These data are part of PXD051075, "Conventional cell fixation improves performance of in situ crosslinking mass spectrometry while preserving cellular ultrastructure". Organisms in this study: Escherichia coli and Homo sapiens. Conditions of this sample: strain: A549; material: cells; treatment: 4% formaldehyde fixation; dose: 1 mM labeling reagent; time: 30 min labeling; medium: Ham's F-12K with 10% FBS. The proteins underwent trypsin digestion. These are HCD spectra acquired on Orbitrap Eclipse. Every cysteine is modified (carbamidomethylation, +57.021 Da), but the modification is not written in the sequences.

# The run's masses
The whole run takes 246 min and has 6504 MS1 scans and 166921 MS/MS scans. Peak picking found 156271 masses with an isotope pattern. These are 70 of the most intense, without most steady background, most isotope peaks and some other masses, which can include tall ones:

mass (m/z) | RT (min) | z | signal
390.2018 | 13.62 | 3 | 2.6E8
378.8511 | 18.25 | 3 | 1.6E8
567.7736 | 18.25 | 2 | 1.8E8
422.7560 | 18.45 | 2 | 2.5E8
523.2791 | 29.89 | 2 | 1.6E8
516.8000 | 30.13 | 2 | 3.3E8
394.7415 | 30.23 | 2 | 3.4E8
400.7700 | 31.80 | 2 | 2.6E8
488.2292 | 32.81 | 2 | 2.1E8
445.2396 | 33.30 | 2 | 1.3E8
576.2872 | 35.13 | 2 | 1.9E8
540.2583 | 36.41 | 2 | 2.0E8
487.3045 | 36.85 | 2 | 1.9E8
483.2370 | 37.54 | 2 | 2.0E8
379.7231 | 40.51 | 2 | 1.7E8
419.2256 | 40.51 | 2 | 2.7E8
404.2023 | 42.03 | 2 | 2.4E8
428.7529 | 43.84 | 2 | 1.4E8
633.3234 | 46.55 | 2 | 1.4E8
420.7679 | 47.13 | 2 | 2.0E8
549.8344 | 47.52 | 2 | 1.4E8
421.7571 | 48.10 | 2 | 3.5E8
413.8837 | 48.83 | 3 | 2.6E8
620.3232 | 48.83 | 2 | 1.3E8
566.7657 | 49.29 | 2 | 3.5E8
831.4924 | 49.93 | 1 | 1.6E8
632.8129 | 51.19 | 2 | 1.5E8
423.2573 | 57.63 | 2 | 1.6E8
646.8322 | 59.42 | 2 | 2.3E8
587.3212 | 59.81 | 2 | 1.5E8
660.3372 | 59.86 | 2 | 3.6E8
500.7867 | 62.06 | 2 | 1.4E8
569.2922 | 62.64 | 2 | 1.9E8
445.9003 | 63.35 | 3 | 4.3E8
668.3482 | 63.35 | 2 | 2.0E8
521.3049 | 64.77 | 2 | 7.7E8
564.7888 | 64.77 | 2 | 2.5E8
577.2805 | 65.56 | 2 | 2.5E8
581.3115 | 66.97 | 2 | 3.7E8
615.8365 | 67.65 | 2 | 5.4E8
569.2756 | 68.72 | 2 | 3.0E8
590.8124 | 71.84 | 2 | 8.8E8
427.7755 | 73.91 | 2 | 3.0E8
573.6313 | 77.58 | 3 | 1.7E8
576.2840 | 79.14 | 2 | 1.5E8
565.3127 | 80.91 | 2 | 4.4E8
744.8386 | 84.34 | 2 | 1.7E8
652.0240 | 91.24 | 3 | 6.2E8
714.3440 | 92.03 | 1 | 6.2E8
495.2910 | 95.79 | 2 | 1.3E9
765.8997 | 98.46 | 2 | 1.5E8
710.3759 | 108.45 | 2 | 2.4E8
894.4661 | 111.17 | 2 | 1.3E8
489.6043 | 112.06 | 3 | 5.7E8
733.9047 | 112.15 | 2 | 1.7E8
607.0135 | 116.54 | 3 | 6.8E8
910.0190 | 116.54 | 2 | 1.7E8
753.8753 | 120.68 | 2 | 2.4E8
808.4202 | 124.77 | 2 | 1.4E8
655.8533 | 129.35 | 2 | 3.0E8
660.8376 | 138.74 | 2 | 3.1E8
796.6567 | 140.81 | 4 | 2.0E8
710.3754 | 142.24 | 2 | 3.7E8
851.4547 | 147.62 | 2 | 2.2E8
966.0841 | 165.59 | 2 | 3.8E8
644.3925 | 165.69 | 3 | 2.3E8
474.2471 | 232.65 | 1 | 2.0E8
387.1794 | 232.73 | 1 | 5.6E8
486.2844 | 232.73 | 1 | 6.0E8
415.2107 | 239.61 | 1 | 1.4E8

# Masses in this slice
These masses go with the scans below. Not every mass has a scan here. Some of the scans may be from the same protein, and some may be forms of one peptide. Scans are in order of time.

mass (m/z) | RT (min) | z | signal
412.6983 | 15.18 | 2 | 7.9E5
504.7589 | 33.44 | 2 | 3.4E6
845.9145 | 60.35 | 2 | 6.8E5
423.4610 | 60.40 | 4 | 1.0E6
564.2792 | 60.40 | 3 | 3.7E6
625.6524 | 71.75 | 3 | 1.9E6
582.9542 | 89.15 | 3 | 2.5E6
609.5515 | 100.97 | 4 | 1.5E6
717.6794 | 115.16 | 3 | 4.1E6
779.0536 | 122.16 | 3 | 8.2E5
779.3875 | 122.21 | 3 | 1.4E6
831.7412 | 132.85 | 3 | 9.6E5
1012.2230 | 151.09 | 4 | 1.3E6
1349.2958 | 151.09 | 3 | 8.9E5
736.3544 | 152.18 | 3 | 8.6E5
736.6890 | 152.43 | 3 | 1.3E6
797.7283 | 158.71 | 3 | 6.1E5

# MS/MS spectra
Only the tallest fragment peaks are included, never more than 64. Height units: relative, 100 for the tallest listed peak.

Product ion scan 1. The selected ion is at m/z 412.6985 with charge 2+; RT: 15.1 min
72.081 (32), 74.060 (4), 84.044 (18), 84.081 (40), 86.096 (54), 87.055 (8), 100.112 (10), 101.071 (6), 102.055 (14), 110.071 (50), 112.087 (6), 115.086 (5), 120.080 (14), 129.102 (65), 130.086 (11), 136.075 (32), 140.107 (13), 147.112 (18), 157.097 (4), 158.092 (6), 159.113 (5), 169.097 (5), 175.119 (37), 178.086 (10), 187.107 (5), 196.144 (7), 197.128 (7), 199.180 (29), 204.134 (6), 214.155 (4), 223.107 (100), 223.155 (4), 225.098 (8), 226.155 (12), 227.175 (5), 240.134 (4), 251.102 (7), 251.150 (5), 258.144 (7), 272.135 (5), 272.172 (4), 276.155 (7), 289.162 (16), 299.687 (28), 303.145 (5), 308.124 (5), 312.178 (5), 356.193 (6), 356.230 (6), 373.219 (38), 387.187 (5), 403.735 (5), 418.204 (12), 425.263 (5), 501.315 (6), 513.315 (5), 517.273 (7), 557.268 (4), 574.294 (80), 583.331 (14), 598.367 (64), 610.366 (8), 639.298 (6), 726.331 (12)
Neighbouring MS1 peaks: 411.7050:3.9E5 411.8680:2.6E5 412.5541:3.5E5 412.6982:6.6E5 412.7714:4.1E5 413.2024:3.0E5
Annotated peaks: 175.119 [y1+ +R], 289.162 [y2+ +N], 418.204 [y3+ +E], 517.273 [y4+ +V], 574.294 [y5+ +G], 251.102 [b2+ +SY], 308.124 [b3+ +G], 158.092 [y1-NH3+], 272.135 [y2-NH3+], 557.268 [y5-NH3+], 223.107 [a2+], 72.081 [imm. V], 84.044 [imm. E-H2O], 87.055 [imm. N], 102.055 [imm. E], 112.087 [imm. R-NH3], 136.075 [imm. Y]
Matches:
#1 SYGVENR (0.99)
Source protein: Retinoic acid-induced protein 3 (GPRC5A, Q8NFJ5)

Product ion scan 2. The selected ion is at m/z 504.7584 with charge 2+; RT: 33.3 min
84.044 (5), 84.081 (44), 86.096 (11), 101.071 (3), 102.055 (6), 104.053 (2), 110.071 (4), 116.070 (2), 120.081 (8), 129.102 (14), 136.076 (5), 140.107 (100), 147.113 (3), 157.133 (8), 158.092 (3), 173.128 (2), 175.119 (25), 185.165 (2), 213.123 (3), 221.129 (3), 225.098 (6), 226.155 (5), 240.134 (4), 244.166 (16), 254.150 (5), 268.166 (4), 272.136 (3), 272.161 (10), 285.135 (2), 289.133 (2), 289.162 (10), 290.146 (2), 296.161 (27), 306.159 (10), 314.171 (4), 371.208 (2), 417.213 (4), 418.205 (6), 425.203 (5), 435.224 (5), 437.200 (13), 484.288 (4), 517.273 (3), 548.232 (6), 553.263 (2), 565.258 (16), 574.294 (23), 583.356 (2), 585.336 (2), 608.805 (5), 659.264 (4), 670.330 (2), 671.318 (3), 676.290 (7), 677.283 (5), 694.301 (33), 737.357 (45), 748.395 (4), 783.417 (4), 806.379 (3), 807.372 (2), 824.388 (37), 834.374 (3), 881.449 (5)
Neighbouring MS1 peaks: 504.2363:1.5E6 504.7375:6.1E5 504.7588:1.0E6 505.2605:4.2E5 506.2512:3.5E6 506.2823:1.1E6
Relative to scan 1, the neutral mass is about 184.12 Da heavier. The peaks in common include scan 1's y1+, y2+, y3+, y4+ and y5+. Moved by the same mass: scan 1's b2+ to 435.224 (b3+ here).
Annotated peaks: 175.119 [y1+ +R], 289.162 [y2+ +N], 418.205 [y3+ +E], 517.273 [y4+ +V], 574.294 [y5+ +G], 737.357 [y6+ +Y], 824.388 [y7+ +S], 272.161 [b2+ +K[+56.0262]S], 435.224 [b3+ +Y], 296.161 [b5++ +GV], 158.092 [y1-NH3+], 272.136 [y2-NH3+], 806.379 [y7-H2O+], 254.150 [b2-H2O+], 417.213 [b3-H2O+], 157.133 [a1+], 244.166 [a2+], 84.044 [imm. E-H2O], 102.055 [imm. E], 136.076 [imm. Y]
Matches:
#1 K[+56.0262]SYGVENR (0.65)
#2 [+56.0262]-KSYGVENR (0.25)
Source protein: Retinoic acid-induced protein 3 (GPRC5A, Q8NFJ5)

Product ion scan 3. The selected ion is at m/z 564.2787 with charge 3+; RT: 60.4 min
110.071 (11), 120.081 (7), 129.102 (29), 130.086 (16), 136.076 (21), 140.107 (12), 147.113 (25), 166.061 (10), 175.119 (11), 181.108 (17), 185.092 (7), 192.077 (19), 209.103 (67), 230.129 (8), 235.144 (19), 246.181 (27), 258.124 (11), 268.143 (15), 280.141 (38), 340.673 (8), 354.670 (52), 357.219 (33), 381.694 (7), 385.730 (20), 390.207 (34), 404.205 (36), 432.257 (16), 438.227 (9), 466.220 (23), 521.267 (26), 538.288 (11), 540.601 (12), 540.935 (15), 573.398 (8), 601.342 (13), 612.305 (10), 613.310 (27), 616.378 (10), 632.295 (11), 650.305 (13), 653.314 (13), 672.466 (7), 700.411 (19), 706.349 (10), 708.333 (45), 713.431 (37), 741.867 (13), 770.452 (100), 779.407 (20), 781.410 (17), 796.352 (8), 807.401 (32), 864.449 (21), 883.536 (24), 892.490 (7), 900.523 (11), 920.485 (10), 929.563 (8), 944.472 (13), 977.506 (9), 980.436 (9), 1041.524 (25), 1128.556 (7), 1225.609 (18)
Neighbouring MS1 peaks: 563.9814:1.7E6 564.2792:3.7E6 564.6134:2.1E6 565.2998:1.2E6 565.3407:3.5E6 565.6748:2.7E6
Annotated peaks: 147.113 [y1+ +K], 246.181 [y2+ +V], 538.288 [y4+ +YE], 653.314 [y5+ +D], 781.410 [y6+ +K], 944.472 [y7+ +Y], 1041.524 [y8+ +P], 521.267 [y8++], 1128.556 [y9+ +S], 1225.609 [y10+ +P], 613.310 [y10++], 706.349 [y11++ +W], 741.867 [y12++ +A], 540.601 [y13+++ +H], 209.103 [b2+ +AH], 280.141 [b3+ +A], 466.220 [b4+ +W], 650.305 [b6+ +PS], 129.102 [y1-H2O+], 130.086 [y1-NH3+], 632.295 [b6-H2O+], 181.108 [a2+], 438.227 [a4+], 796.352 [int. PYKDYE], 110.071 [imm. H], 136.076 [imm. Y], 540.935 [y13+++ 13C]
Matches:
#1 AHAWPSPYKDYEVK (0.99)
Source protein: Retinoic acid-induced protein 3 (GPRC5A, Q8NFJ5)

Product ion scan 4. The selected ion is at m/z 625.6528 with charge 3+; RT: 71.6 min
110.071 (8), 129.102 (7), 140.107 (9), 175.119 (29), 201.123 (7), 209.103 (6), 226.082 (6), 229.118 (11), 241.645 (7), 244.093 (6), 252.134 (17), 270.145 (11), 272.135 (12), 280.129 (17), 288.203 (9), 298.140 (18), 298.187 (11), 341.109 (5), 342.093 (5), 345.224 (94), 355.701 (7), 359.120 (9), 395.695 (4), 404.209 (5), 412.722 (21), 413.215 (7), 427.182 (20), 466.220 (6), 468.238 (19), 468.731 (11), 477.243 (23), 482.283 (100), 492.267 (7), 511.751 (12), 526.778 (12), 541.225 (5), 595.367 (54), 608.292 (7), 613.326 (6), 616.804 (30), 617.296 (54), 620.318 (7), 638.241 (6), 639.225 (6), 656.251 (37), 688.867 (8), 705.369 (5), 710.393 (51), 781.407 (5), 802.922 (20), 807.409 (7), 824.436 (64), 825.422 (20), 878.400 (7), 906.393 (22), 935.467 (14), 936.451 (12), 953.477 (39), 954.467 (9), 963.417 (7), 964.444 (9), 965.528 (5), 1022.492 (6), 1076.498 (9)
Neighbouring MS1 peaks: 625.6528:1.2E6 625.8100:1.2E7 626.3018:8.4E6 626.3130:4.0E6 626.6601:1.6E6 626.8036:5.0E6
Annotated peaks: 781.407 [y6+], 965.528 [y7+ +K[+56.0262]], 613.326 [y9++ +PY], 705.369 [y11++ +PS], 209.103 [b2+ +AH], 466.220 [b4+ +AW], 129.102 [y1-H2O+], 110.071 [imm. H]
Matches:
#1 AHAWPSPYK[+56.0262]DYEVKK (0.35)
Source protein: Retinoic acid-induced protein 3 (GPRC5A, Q8NFJ5), if the peptide is right

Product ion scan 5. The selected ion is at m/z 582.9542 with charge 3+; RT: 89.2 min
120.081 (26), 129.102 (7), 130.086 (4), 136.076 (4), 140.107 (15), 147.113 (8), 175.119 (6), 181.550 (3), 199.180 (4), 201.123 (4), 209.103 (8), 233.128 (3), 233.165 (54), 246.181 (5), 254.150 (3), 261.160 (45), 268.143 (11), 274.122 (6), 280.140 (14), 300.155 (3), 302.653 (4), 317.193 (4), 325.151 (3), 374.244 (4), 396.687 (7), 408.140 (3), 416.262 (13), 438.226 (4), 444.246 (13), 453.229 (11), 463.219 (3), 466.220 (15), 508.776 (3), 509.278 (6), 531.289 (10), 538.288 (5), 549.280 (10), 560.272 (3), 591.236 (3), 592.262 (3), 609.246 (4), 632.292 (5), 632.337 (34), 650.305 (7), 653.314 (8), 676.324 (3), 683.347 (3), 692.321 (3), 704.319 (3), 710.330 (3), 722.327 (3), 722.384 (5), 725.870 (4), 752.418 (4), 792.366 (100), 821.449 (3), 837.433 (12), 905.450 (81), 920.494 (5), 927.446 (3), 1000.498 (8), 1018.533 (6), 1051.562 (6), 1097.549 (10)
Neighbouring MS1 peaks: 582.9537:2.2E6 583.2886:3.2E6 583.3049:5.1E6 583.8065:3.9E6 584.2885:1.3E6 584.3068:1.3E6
Relative to scan 3, the neutral mass is about 56.03 Da heavier. The peaks in common include that scan's b2+, b3+, b4+, b6+, y1+, y2+, y4+ and y5+. Shifted by that mass, divided by the ion's charge: that scan's y6+ to 837.433, y7+ to 1000.498, y8+ to 1097.549, y8++ to 549.280.
Annotated peaks: 147.113 [y1+ +K], 246.181 [y2+ +V], 538.288 [y4+ +YE], 653.314 [y5+ +D], 837.433 [y6+ +K[+56.0262]], 1000.498 [y7+ +Y], 1097.549 [y8+ +P], 549.280 [y8++], 209.103 [b2+ +AH], 280.140 [b3+ +A], 466.220 [b4+ +W], 650.305 [b6+ +PS], 129.102 [y1-H2O+], 130.086 [y1-NH3+], 632.292 [b6-H2O+], 792.366 [b13-NH3++], 438.226 [a4+], 408.140 [int. DYE], 463.219 [int. YK[+56.0262]D], 560.272 [int. PYK[+56.0262]D], 592.262 [int. K[+56.0262]DYE], 136.076 [imm. Y]
Matches:
#1 AHAWPSPYK[+56.0262]DYEVK (0.90)
Source protein: Retinoic acid-induced protein 3 (GPRC5A, Q8NFJ5)

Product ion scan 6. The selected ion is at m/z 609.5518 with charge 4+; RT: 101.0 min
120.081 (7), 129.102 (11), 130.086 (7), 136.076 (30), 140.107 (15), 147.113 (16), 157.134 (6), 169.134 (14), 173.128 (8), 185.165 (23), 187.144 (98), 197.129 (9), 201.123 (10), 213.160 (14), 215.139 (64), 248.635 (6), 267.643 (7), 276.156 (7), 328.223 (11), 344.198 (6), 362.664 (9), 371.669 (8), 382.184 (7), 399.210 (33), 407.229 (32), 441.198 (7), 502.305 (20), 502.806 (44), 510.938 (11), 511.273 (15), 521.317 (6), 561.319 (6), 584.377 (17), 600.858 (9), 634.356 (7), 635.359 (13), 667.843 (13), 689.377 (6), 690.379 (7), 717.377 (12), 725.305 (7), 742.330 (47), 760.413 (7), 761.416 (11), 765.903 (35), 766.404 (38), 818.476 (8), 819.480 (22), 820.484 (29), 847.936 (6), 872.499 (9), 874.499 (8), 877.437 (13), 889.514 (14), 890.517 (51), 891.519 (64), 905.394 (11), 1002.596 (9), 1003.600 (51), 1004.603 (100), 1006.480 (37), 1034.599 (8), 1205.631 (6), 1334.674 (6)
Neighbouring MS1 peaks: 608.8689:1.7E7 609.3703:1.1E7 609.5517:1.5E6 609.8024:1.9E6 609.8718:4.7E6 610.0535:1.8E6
Annotated peaks: 147.113 [y1+ +K], 584.377 [y5+], 872.499 [y7+ +CK], 1205.631 [y10+ +DAF], 1334.674 [y11+ +E], 667.843 [y11++], 717.377 [y12++ +V], 765.903 [y13++ +P], 510.938 [y13+++], 399.210 [b3+ +QRN], 248.635 [b4++ +P], 742.330 [b6+ +MD], 371.669 [b6++], 905.394 [b7+ +Y], 129.102 [y1-H2O+], 130.086 [y1-NH3+], 382.184 [b3-NH3+], 725.305 [b6-NH3+], 362.664 [b6-H2O++], 441.198 [int. PVED], 120.081 [imm. F], 136.076 [imm. Y], 511.273 [y13+++ 13C], 766.404 [y13++ 13C]
Matches:
#1 QRNPMDYPVEDAFCKPQLVK (0.99)
Source protein: Retinoic acid-induced protein 3 (GPRC5A, Q8NFJ5)

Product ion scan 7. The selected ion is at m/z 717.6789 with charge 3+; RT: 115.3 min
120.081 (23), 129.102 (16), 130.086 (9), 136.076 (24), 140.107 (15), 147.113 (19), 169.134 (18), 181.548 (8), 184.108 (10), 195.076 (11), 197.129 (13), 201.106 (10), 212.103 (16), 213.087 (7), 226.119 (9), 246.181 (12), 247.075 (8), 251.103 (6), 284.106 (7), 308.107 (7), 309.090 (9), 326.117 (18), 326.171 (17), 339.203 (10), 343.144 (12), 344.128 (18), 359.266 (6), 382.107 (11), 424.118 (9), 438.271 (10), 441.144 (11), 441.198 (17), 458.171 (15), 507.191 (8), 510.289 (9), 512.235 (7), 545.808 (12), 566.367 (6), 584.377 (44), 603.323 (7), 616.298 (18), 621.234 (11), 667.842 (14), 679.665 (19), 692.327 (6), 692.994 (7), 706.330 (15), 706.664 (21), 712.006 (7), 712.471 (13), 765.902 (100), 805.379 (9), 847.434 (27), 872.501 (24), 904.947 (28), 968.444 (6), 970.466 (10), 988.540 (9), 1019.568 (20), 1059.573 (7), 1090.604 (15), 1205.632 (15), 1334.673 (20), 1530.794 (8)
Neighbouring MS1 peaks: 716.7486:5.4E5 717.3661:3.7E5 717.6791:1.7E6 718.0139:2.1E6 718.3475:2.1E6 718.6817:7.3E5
Compared with scan 6, the neutral mass is about 284.16 Da lighter. The peaks in common include that scan's y1+, y5+, y7+, y10+, y11+, y11++ and y13++. Shifted by that mass: that scan's b6+ to 458.171 (b4+ here), b7+ to 621.234 (b5+ here).
Annotated peaks: 147.113 [y1+ +K], 246.181 [y2+ +V], 359.266 [y3+ +L], 584.377 [y5+ +PQ], 712.471 [y6+ +K], 872.501 [y7+ +C], 1019.568 [y8+ +F], 510.289 [y8++], 1090.604 [y9+ +A], 545.808 [y9++], 1205.632 [y10+ +D], 603.323 [y10++], 1334.673 [y11+ +E], 667.842 [y11++], 1530.794 [y13+ +PV], 765.902 [y13++], 847.434 [y14++ +Y], 904.947 [y15++ +D], 970.466 [y16++ +M], 679.665 [y17+++ +P], 212.103 [b2+ +NP], 343.144 [b3+ +M], 458.171 [b4+ +D], 621.234 [b5+ +Y], 129.102 [y1-H2O+], 130.086 [y1-NH3+], 195.076 [b2-NH3+], 326.117 [b3-NH3+], 441.144 [b4-NH3+], 184.108 [a2+], 712.006 [precursor-NH3+++], 169.134 [int. PV-CO], 197.129 [int. PV], 226.119 [int. PQ], 247.075 [int. MD], 308.107 [int. FC], 326.171 [int. PVE], 339.203 [int. PQL], 344.128 [int. PMD], 438.271 [int. PQLV], 441.198 [int. PVED], 507.191 [int. PMDY], 512.235 [int. PVEDA], 120.081 [imm. F], 136.076 [imm. Y]
Matches:
#1 NPMDYPVEDAFCKPQLVK (0.99)
Source protein: Retinoic acid-induced protein 3 (GPRC5A, Q8NFJ5)

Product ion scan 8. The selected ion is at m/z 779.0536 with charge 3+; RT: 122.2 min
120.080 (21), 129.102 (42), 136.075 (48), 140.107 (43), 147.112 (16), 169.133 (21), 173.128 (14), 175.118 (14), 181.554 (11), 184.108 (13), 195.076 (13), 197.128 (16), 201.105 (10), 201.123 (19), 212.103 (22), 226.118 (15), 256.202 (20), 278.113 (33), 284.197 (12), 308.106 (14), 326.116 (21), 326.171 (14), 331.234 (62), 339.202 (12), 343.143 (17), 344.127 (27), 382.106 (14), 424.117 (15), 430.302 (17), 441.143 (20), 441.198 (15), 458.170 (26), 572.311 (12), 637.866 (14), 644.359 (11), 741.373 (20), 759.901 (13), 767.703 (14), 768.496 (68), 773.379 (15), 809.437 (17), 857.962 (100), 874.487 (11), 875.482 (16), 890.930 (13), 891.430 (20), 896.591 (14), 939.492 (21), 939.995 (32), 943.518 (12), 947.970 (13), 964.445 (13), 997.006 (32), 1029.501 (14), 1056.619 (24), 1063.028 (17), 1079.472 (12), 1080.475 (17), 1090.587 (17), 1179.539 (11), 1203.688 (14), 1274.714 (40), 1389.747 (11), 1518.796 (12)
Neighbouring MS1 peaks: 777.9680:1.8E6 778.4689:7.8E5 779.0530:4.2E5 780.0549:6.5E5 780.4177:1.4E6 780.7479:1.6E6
Relative to scan 7, the neutral mass is about 184.12 Da heavier. Shared peaks include that scan's b2+, b3+, b4+ and y1+. Shifted by that mass: scan 7's y2+ to 430.302 (y3+ here), y5+ to 768.496 (y6+ here), y6+ to 896.591 (y7+ here), y7+ to 1056.619 (y8+ here), y8+ to 1203.688 (y9+ here).
Annotated peaks: 147.112 [y1+ +K], 331.234 [y2+ +K[+56.0262]], 430.302 [y3+ +V], 768.496 [y6+ +PQL], 896.591 [y7+ +K], 1056.619 [y8+ +C], 1203.688 [y9+ +F], 637.866 [y10++ +A], 1389.747 [y11+ +D], 1518.796 [y12+ +E], 759.901 [y12++], 809.437 [y13++ +V], 857.962 [y14++ +P], 939.492 [y15++ +Y], 997.006 [y16++ +D], 212.103 [b2+ +NP], 343.143 [b3+ +M], 458.170 [b4+ +D], 129.102 [y1-H2O+], 195.076 [b2-NH3+], 326.116 [b3-NH3+], 441.143 [b4-NH3+], 184.108 [a2+], 773.379 [precursor-NH3+++], 169.133 [int. PV-CO], 197.128 [int. PV], 226.118 [int. PQ], 256.202 [int. VK[+56.0262]-CO], 284.197 [int. VK[+56.0262]], 308.106 [int. FC], 326.171 [int. PVE], 339.202 [int. PQL], 344.127 [int. PMD], 441.198 [int. PVED], 120.080 [imm. F], 136.075 [imm. Y], 939.995 [y15++ 13C]
Matches:
#1 NPMDYPVEDAFCKPQLVK[+56.0262]K (0.90)
Source protein: Retinoic acid-induced protein 3 (GPRC5A, Q8NFJ5)

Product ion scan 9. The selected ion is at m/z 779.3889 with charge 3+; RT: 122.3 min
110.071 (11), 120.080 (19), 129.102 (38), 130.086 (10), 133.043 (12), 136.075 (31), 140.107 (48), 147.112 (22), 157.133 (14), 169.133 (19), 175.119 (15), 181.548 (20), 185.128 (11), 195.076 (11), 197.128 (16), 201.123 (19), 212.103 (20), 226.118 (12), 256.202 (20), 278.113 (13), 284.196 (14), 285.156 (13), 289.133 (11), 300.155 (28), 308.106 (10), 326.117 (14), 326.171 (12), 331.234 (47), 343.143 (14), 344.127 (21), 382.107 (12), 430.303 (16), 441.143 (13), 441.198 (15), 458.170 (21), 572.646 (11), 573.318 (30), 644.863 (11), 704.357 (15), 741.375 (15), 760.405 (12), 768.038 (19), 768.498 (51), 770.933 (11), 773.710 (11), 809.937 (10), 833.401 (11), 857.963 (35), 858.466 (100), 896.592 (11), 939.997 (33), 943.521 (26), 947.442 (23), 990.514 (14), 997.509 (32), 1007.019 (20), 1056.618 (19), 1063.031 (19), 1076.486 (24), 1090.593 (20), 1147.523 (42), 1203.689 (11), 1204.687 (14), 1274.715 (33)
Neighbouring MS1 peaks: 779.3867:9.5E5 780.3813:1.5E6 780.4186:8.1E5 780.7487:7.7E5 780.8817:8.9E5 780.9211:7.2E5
Annotated peaks: 147.112 [y1+ +K], 331.234 [y2+ +K[+56.0262]], 430.303 [y3+ +V], 768.498 [y6+ +PQL], 896.592 [y7+ +K], 1056.618 [y8+ +C], 1203.689 [y9+ +F], 857.963 [y14++], 212.103 [b2+ +NP], 343.143 [b3+ +M], 458.170 [b4+ +D], 129.102 [y1-H2O+], 130.086 [y1-NH3+], 195.076 [b2-NH3+], 326.117 [b3-NH3+], 441.143 [b4-NH3+], 326.171 [int. PVE], 344.127 [int. PMD], 441.198 [int. PVED], 120.080 [imm. F], 133.043 [imm. C(cam)], 136.075 [imm. Y], 858.466 [y14++ 13C], 1204.687 [y9+ 13C]
Matches:
#1 NPMDYPVEDAFCKPQLVK[+56.0262]K at M+1 (0.90)
Source protein: Retinoic acid-induced protein 3 (GPRC5A, Q8NFJ5)

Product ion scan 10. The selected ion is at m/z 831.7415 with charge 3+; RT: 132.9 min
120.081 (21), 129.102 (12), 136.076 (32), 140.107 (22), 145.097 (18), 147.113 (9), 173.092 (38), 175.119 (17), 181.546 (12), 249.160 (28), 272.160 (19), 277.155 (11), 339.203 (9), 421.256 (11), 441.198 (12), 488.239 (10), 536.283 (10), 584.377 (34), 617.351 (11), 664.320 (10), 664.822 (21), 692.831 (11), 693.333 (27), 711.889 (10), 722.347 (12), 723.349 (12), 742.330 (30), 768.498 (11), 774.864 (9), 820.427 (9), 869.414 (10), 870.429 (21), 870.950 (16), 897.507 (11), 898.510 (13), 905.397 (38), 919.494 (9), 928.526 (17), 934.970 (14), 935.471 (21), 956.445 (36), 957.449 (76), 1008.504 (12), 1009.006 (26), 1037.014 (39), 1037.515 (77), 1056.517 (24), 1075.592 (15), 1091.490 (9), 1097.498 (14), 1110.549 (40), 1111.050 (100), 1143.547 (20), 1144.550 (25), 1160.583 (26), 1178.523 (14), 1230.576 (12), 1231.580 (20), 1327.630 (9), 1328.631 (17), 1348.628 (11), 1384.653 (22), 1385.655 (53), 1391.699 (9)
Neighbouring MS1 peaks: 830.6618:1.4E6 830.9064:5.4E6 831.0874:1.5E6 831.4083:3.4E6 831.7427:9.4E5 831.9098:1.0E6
Annotated peaks: 147.113 [y1+ +K], 584.377 [y5+], 768.498 [y6+ +K[+56.0262]], 928.526 [y7+ +C], 1075.592 [y8+ +F], 742.330 [b6+], 905.397 [b7+ +Y], 129.102 [y1-H2O+], 120.081 [imm. F], 136.076 [imm. Y]
Matches:
#1 QRNPMDYPVEDAFCK[+56.0262]PQLVK at M+2 (0.40)
Source protein: Retinoic acid-induced protein 3 (GPRC5A, Q8NFJ5), if the peptide is right

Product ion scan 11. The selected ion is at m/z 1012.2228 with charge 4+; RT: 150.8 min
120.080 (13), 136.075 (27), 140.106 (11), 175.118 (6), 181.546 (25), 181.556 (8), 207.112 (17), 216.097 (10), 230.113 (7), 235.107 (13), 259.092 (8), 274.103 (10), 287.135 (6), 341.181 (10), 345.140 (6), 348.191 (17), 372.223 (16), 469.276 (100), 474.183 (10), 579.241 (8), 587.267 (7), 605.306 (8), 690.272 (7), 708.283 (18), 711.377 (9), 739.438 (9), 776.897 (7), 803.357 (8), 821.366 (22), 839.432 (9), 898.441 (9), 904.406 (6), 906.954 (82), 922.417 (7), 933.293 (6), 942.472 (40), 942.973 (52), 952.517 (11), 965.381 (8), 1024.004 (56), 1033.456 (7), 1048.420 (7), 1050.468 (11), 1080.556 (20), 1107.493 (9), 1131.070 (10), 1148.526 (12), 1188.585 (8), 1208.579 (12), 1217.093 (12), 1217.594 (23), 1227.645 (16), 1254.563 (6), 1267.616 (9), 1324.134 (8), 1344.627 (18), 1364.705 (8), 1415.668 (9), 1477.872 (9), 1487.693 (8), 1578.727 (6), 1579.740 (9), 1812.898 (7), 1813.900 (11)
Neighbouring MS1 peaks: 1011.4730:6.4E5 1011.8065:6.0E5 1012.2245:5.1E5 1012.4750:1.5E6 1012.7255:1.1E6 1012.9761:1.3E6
Annotated peaks: 372.223 [y3+ +PQK], 469.276 [y4+ +P], 711.377 [y6+ +NQ], 839.432 [y7+ +Q], 952.517 [y8+ +L], 1227.645 [y10+ +FQ], 1364.705 [y11+ +H], 776.897 [y13++ +ST], 1812.898 [y15+ +PY], 906.954 [y15++], 942.472 [y16++ +A], 1024.004 [y17++ +Y], 1131.070 [y19++ +TL], 1188.585 [y20++ +D], 1217.093 [y21++ +G], 1267.616 [y22++ +T], 235.107 [b2+ +AY], 579.241 [b5+ +SQE], 708.283 [b6+ +E], 821.366 [b7+ +I], 922.417 [b8+ +T], 1050.468 [b9+ +Q], 1107.493 [b10+ +G], 1254.563 [b11+ +F], 898.441 [y15-NH3++], 1208.579 [y21-NH3++], 690.272 [b6-H2O+], 803.357 [b7-H2O+], 904.406 [b8-H2O+], 207.112 [a2+], 216.097 [int. SQ], 230.113 [int. TQ], 259.092 [int. EE], 274.103 [int. TGD], 287.135 [int. TQG], 345.140 [int. SQE], 348.191 [int. LYA], 474.183 [int. SQEE], 120.080 [imm. F], 136.075 [imm. Y], 942.973 [y16++ 13C], 1217.594 [y21++ 13C], 1813.900 [y15+ 13C]
Matches:
#1 AYSQEEITQGFEETGDTLYAPYSTHFQLQNQPPQK (0.99)
Source protein: Retinoic acid-induced protein 3 (GPRC5A, Q8NFJ5)

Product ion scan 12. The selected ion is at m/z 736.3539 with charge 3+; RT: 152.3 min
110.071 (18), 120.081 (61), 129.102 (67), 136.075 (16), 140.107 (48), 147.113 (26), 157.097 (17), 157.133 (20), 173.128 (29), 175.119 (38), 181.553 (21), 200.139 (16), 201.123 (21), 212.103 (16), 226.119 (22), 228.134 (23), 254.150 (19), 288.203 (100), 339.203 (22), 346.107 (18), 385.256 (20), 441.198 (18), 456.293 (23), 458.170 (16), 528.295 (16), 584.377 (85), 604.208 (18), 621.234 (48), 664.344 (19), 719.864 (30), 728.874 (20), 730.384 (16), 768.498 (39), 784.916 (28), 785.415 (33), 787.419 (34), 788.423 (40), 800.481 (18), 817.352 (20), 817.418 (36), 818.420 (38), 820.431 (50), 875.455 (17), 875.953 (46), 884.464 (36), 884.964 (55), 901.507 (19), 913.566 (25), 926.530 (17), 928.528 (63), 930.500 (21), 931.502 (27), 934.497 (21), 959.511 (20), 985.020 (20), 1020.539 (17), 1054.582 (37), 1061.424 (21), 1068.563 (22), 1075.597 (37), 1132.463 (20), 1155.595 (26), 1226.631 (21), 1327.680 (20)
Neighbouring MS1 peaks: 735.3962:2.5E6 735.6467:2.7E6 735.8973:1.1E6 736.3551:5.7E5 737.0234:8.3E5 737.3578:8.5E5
Against scan 7, the neutral mass is about 56.03 Da heavier. Shared peaks include scan 7's b2+, b4+, b5+, y1+ and y5+. Moved by the same mass, divided by the ion's charge: that scan's y6+ to 768.498, y7+ to 928.528, y8+ to 1075.597, y14++ to 875.455.
Annotated peaks: 147.113 [y1+ +K], 584.377 [y5+], 768.498 [y6+ +K[+56.0262]], 928.528 [y7+ +C], 1075.597 [y8+ +F], 875.455 [y14++], 212.103 [b2+ +NP], 458.170 [b4+ +MD], 621.234 [b5+ +Y], 817.352 [b7+ +PV], 1061.424 [b9+ +ED], 1132.463 [b10+ +A], 129.102 [y1-H2O+], 784.916 [y13-H2O++], 604.208 [b5-NH3+], 339.203 [int. PQL], 441.198 [int. PVED], 120.081 [imm. F], 136.075 [imm. Y], 785.415 [y13-H2O++ 13C]
Matches:
#1 NPMDYPVEDAFCK[+56.0262]PQLVK (0.90)
Source protein: Retinoic acid-induced protein 3 (GPRC5A, Q8NFJ5)

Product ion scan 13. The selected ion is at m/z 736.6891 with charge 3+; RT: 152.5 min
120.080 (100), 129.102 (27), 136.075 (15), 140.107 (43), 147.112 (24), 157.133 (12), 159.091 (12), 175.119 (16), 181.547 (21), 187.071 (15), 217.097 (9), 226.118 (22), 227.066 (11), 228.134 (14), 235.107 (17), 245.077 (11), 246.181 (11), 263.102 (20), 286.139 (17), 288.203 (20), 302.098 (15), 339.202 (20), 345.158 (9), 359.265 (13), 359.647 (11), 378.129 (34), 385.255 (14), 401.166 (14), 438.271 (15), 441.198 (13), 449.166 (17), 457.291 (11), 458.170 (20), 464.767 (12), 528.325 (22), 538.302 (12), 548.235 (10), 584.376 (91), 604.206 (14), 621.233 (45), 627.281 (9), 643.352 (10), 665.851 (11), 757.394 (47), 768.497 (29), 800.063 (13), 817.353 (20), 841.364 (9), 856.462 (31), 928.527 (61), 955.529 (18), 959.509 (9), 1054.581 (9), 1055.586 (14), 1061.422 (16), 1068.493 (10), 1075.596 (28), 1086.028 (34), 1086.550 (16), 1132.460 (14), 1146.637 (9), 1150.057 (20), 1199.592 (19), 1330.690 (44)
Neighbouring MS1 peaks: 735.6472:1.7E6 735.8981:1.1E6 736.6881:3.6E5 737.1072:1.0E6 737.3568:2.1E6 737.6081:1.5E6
Annotated peaks: 147.112 [y1+ +K], 246.181 [y2+ +V], 359.265 [y3+ +L], 584.376 [y5+ +PQ], 768.497 [y6+ +K[+56.0262]], 928.527 [y7+ +C], 464.767 [y7++], 1075.596 [y8+ +F], 538.302 [y8++], 1146.637 [y9+ +A], 458.170 [b4+], 621.233 [b5+ +Y], 817.353 [b7+ +PV], 1061.422 [b9+ +ED], 1132.460 [b10+ +A], 129.102 [y1-H2O+], 604.206 [b5-NH3+], 339.202 [int. PQL], 438.271 [int. PQLV], 441.198 [int. PVED], 120.080 [imm. F], 136.075 [imm. Y]
Matches:
#1 NPMDYPVEDAFCK[+56.0262]PQLVK at M+1 (0.90)
Source protein: Retinoic acid-induced protein 3 (GPRC5A, Q8NFJ5)

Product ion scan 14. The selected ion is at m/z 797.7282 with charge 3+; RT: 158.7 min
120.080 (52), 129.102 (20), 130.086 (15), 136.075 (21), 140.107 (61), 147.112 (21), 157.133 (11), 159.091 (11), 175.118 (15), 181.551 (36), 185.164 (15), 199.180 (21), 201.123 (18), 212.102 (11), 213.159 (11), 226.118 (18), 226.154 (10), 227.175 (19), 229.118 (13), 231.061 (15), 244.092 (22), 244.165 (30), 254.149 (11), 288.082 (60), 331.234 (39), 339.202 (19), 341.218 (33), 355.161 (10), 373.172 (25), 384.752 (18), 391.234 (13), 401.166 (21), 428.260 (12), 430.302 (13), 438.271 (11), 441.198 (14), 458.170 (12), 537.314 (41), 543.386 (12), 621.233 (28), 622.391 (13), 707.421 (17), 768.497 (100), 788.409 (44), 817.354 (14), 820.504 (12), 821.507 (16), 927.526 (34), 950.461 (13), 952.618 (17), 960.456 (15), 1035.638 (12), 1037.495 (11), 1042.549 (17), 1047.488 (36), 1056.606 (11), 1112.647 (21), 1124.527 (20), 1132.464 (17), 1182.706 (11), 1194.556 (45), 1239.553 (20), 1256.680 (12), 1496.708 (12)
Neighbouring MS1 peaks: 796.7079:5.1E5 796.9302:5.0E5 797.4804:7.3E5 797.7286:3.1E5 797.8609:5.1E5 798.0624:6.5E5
Compared with scan 8, the neutral mass is about 56.02 Da heavier. Shared peaks include that scan's b2+, b4+, y1+, y2+, y3+ and y6+. Moved by the same mass: scan 8's y7+ to 952.618, y8+ to 1112.647.
Annotated peaks: 147.112 [y1+ +K], 331.234 [y2+ +K[+56.0262]], 430.302 [y3+ +V], 543.386 [y4+ +L], 768.497 [y6+ +PQ], 384.752 [y6++], 952.618 [y7+ +K[+56.0262]], 1112.647 [y8+ +C], 212.102 [b2+ +NP], 458.170 [b4+ +MD], 621.233 [b5+ +Y], 817.354 [b7+ +PV], 1132.464 [b10+ +EDA], 129.102 [y1-H2O+], 130.086 [y1-NH3+], 339.202 [int. PQL], 341.218 [int. QLV], 438.271 [int. PQLV], 441.198 [int. PVED], 622.391 [int. PQLVK[+56.0262]], 120.080 [imm. F], 136.075 [imm. Y]
Matches:
#1 NPMDYPVEDAFCK[+56.0262]PQLVK[+56.0262]K (0.90)
Source protein: Retinoic acid-induced protein 3 (GPRC5A, Q8NFJ5)

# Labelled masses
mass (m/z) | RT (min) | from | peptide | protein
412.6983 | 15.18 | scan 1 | SYGVENR | GPRC5A
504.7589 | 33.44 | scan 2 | K[+56.0262]SYGVENR (site uncertain) | GPRC5A
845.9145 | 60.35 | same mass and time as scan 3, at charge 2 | AHAWPSPYKDYEVK | GPRC5A
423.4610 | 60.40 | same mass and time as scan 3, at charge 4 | AHAWPSPYKDYEVK | GPRC5A
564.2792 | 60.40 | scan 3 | AHAWPSPYKDYEVK | GPRC5A
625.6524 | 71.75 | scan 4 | AHAWPSPYK[+56.0262]DYEVKK (only a guess) | GPRC5A, if the peptide is right
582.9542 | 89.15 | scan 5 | AHAWPSPYK[+56.0262]DYEVK | GPRC5A
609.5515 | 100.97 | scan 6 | QRNPMDYPVEDAFCKPQLVK | GPRC5A
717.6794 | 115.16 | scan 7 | NPMDYPVEDAFCKPQLVK | GPRC5A
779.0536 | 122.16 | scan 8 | NPMDYPVEDAFCKPQLVK[+56.0262]K | GPRC5A
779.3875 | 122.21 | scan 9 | NPMDYPVEDAFCKPQLVK[+56.0262]K at M+1 | GPRC5A
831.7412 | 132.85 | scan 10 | QRNPMDYPVEDAFCK[+56.0262]PQLVK at M+2 (only a guess) | GPRC5A, if the peptide is right
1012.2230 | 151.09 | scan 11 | AYSQEEITQGFEETGDTLYAPYSTHFQLQNQPPQK | GPRC5A
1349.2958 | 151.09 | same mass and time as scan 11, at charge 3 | AYSQEEITQGFEETGDTLYAPYSTHFQLQNQPPQK | GPRC5A
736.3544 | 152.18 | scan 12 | NPMDYPVEDAFCK[+56.0262]PQLVK | GPRC5A
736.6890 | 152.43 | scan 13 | NPMDYPVEDAFCK[+56.0262]PQLVK at M+1 | GPRC5A
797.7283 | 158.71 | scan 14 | NPMDYPVEDAFCK[+56.0262]PQLVK[+56.0262]K | GPRC5A

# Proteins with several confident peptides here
- Scans 1, 2, 3, 5, 6, 7, 8, 9, 11, 12, 13 and 14: 7 peptides of Retinoic acid-induced protein 3 (GPRC5A, Q8NFJ5). These scans cover residues 271-333 and 340-353 of its 357 residues. Scans 4 and 10 may belong here too.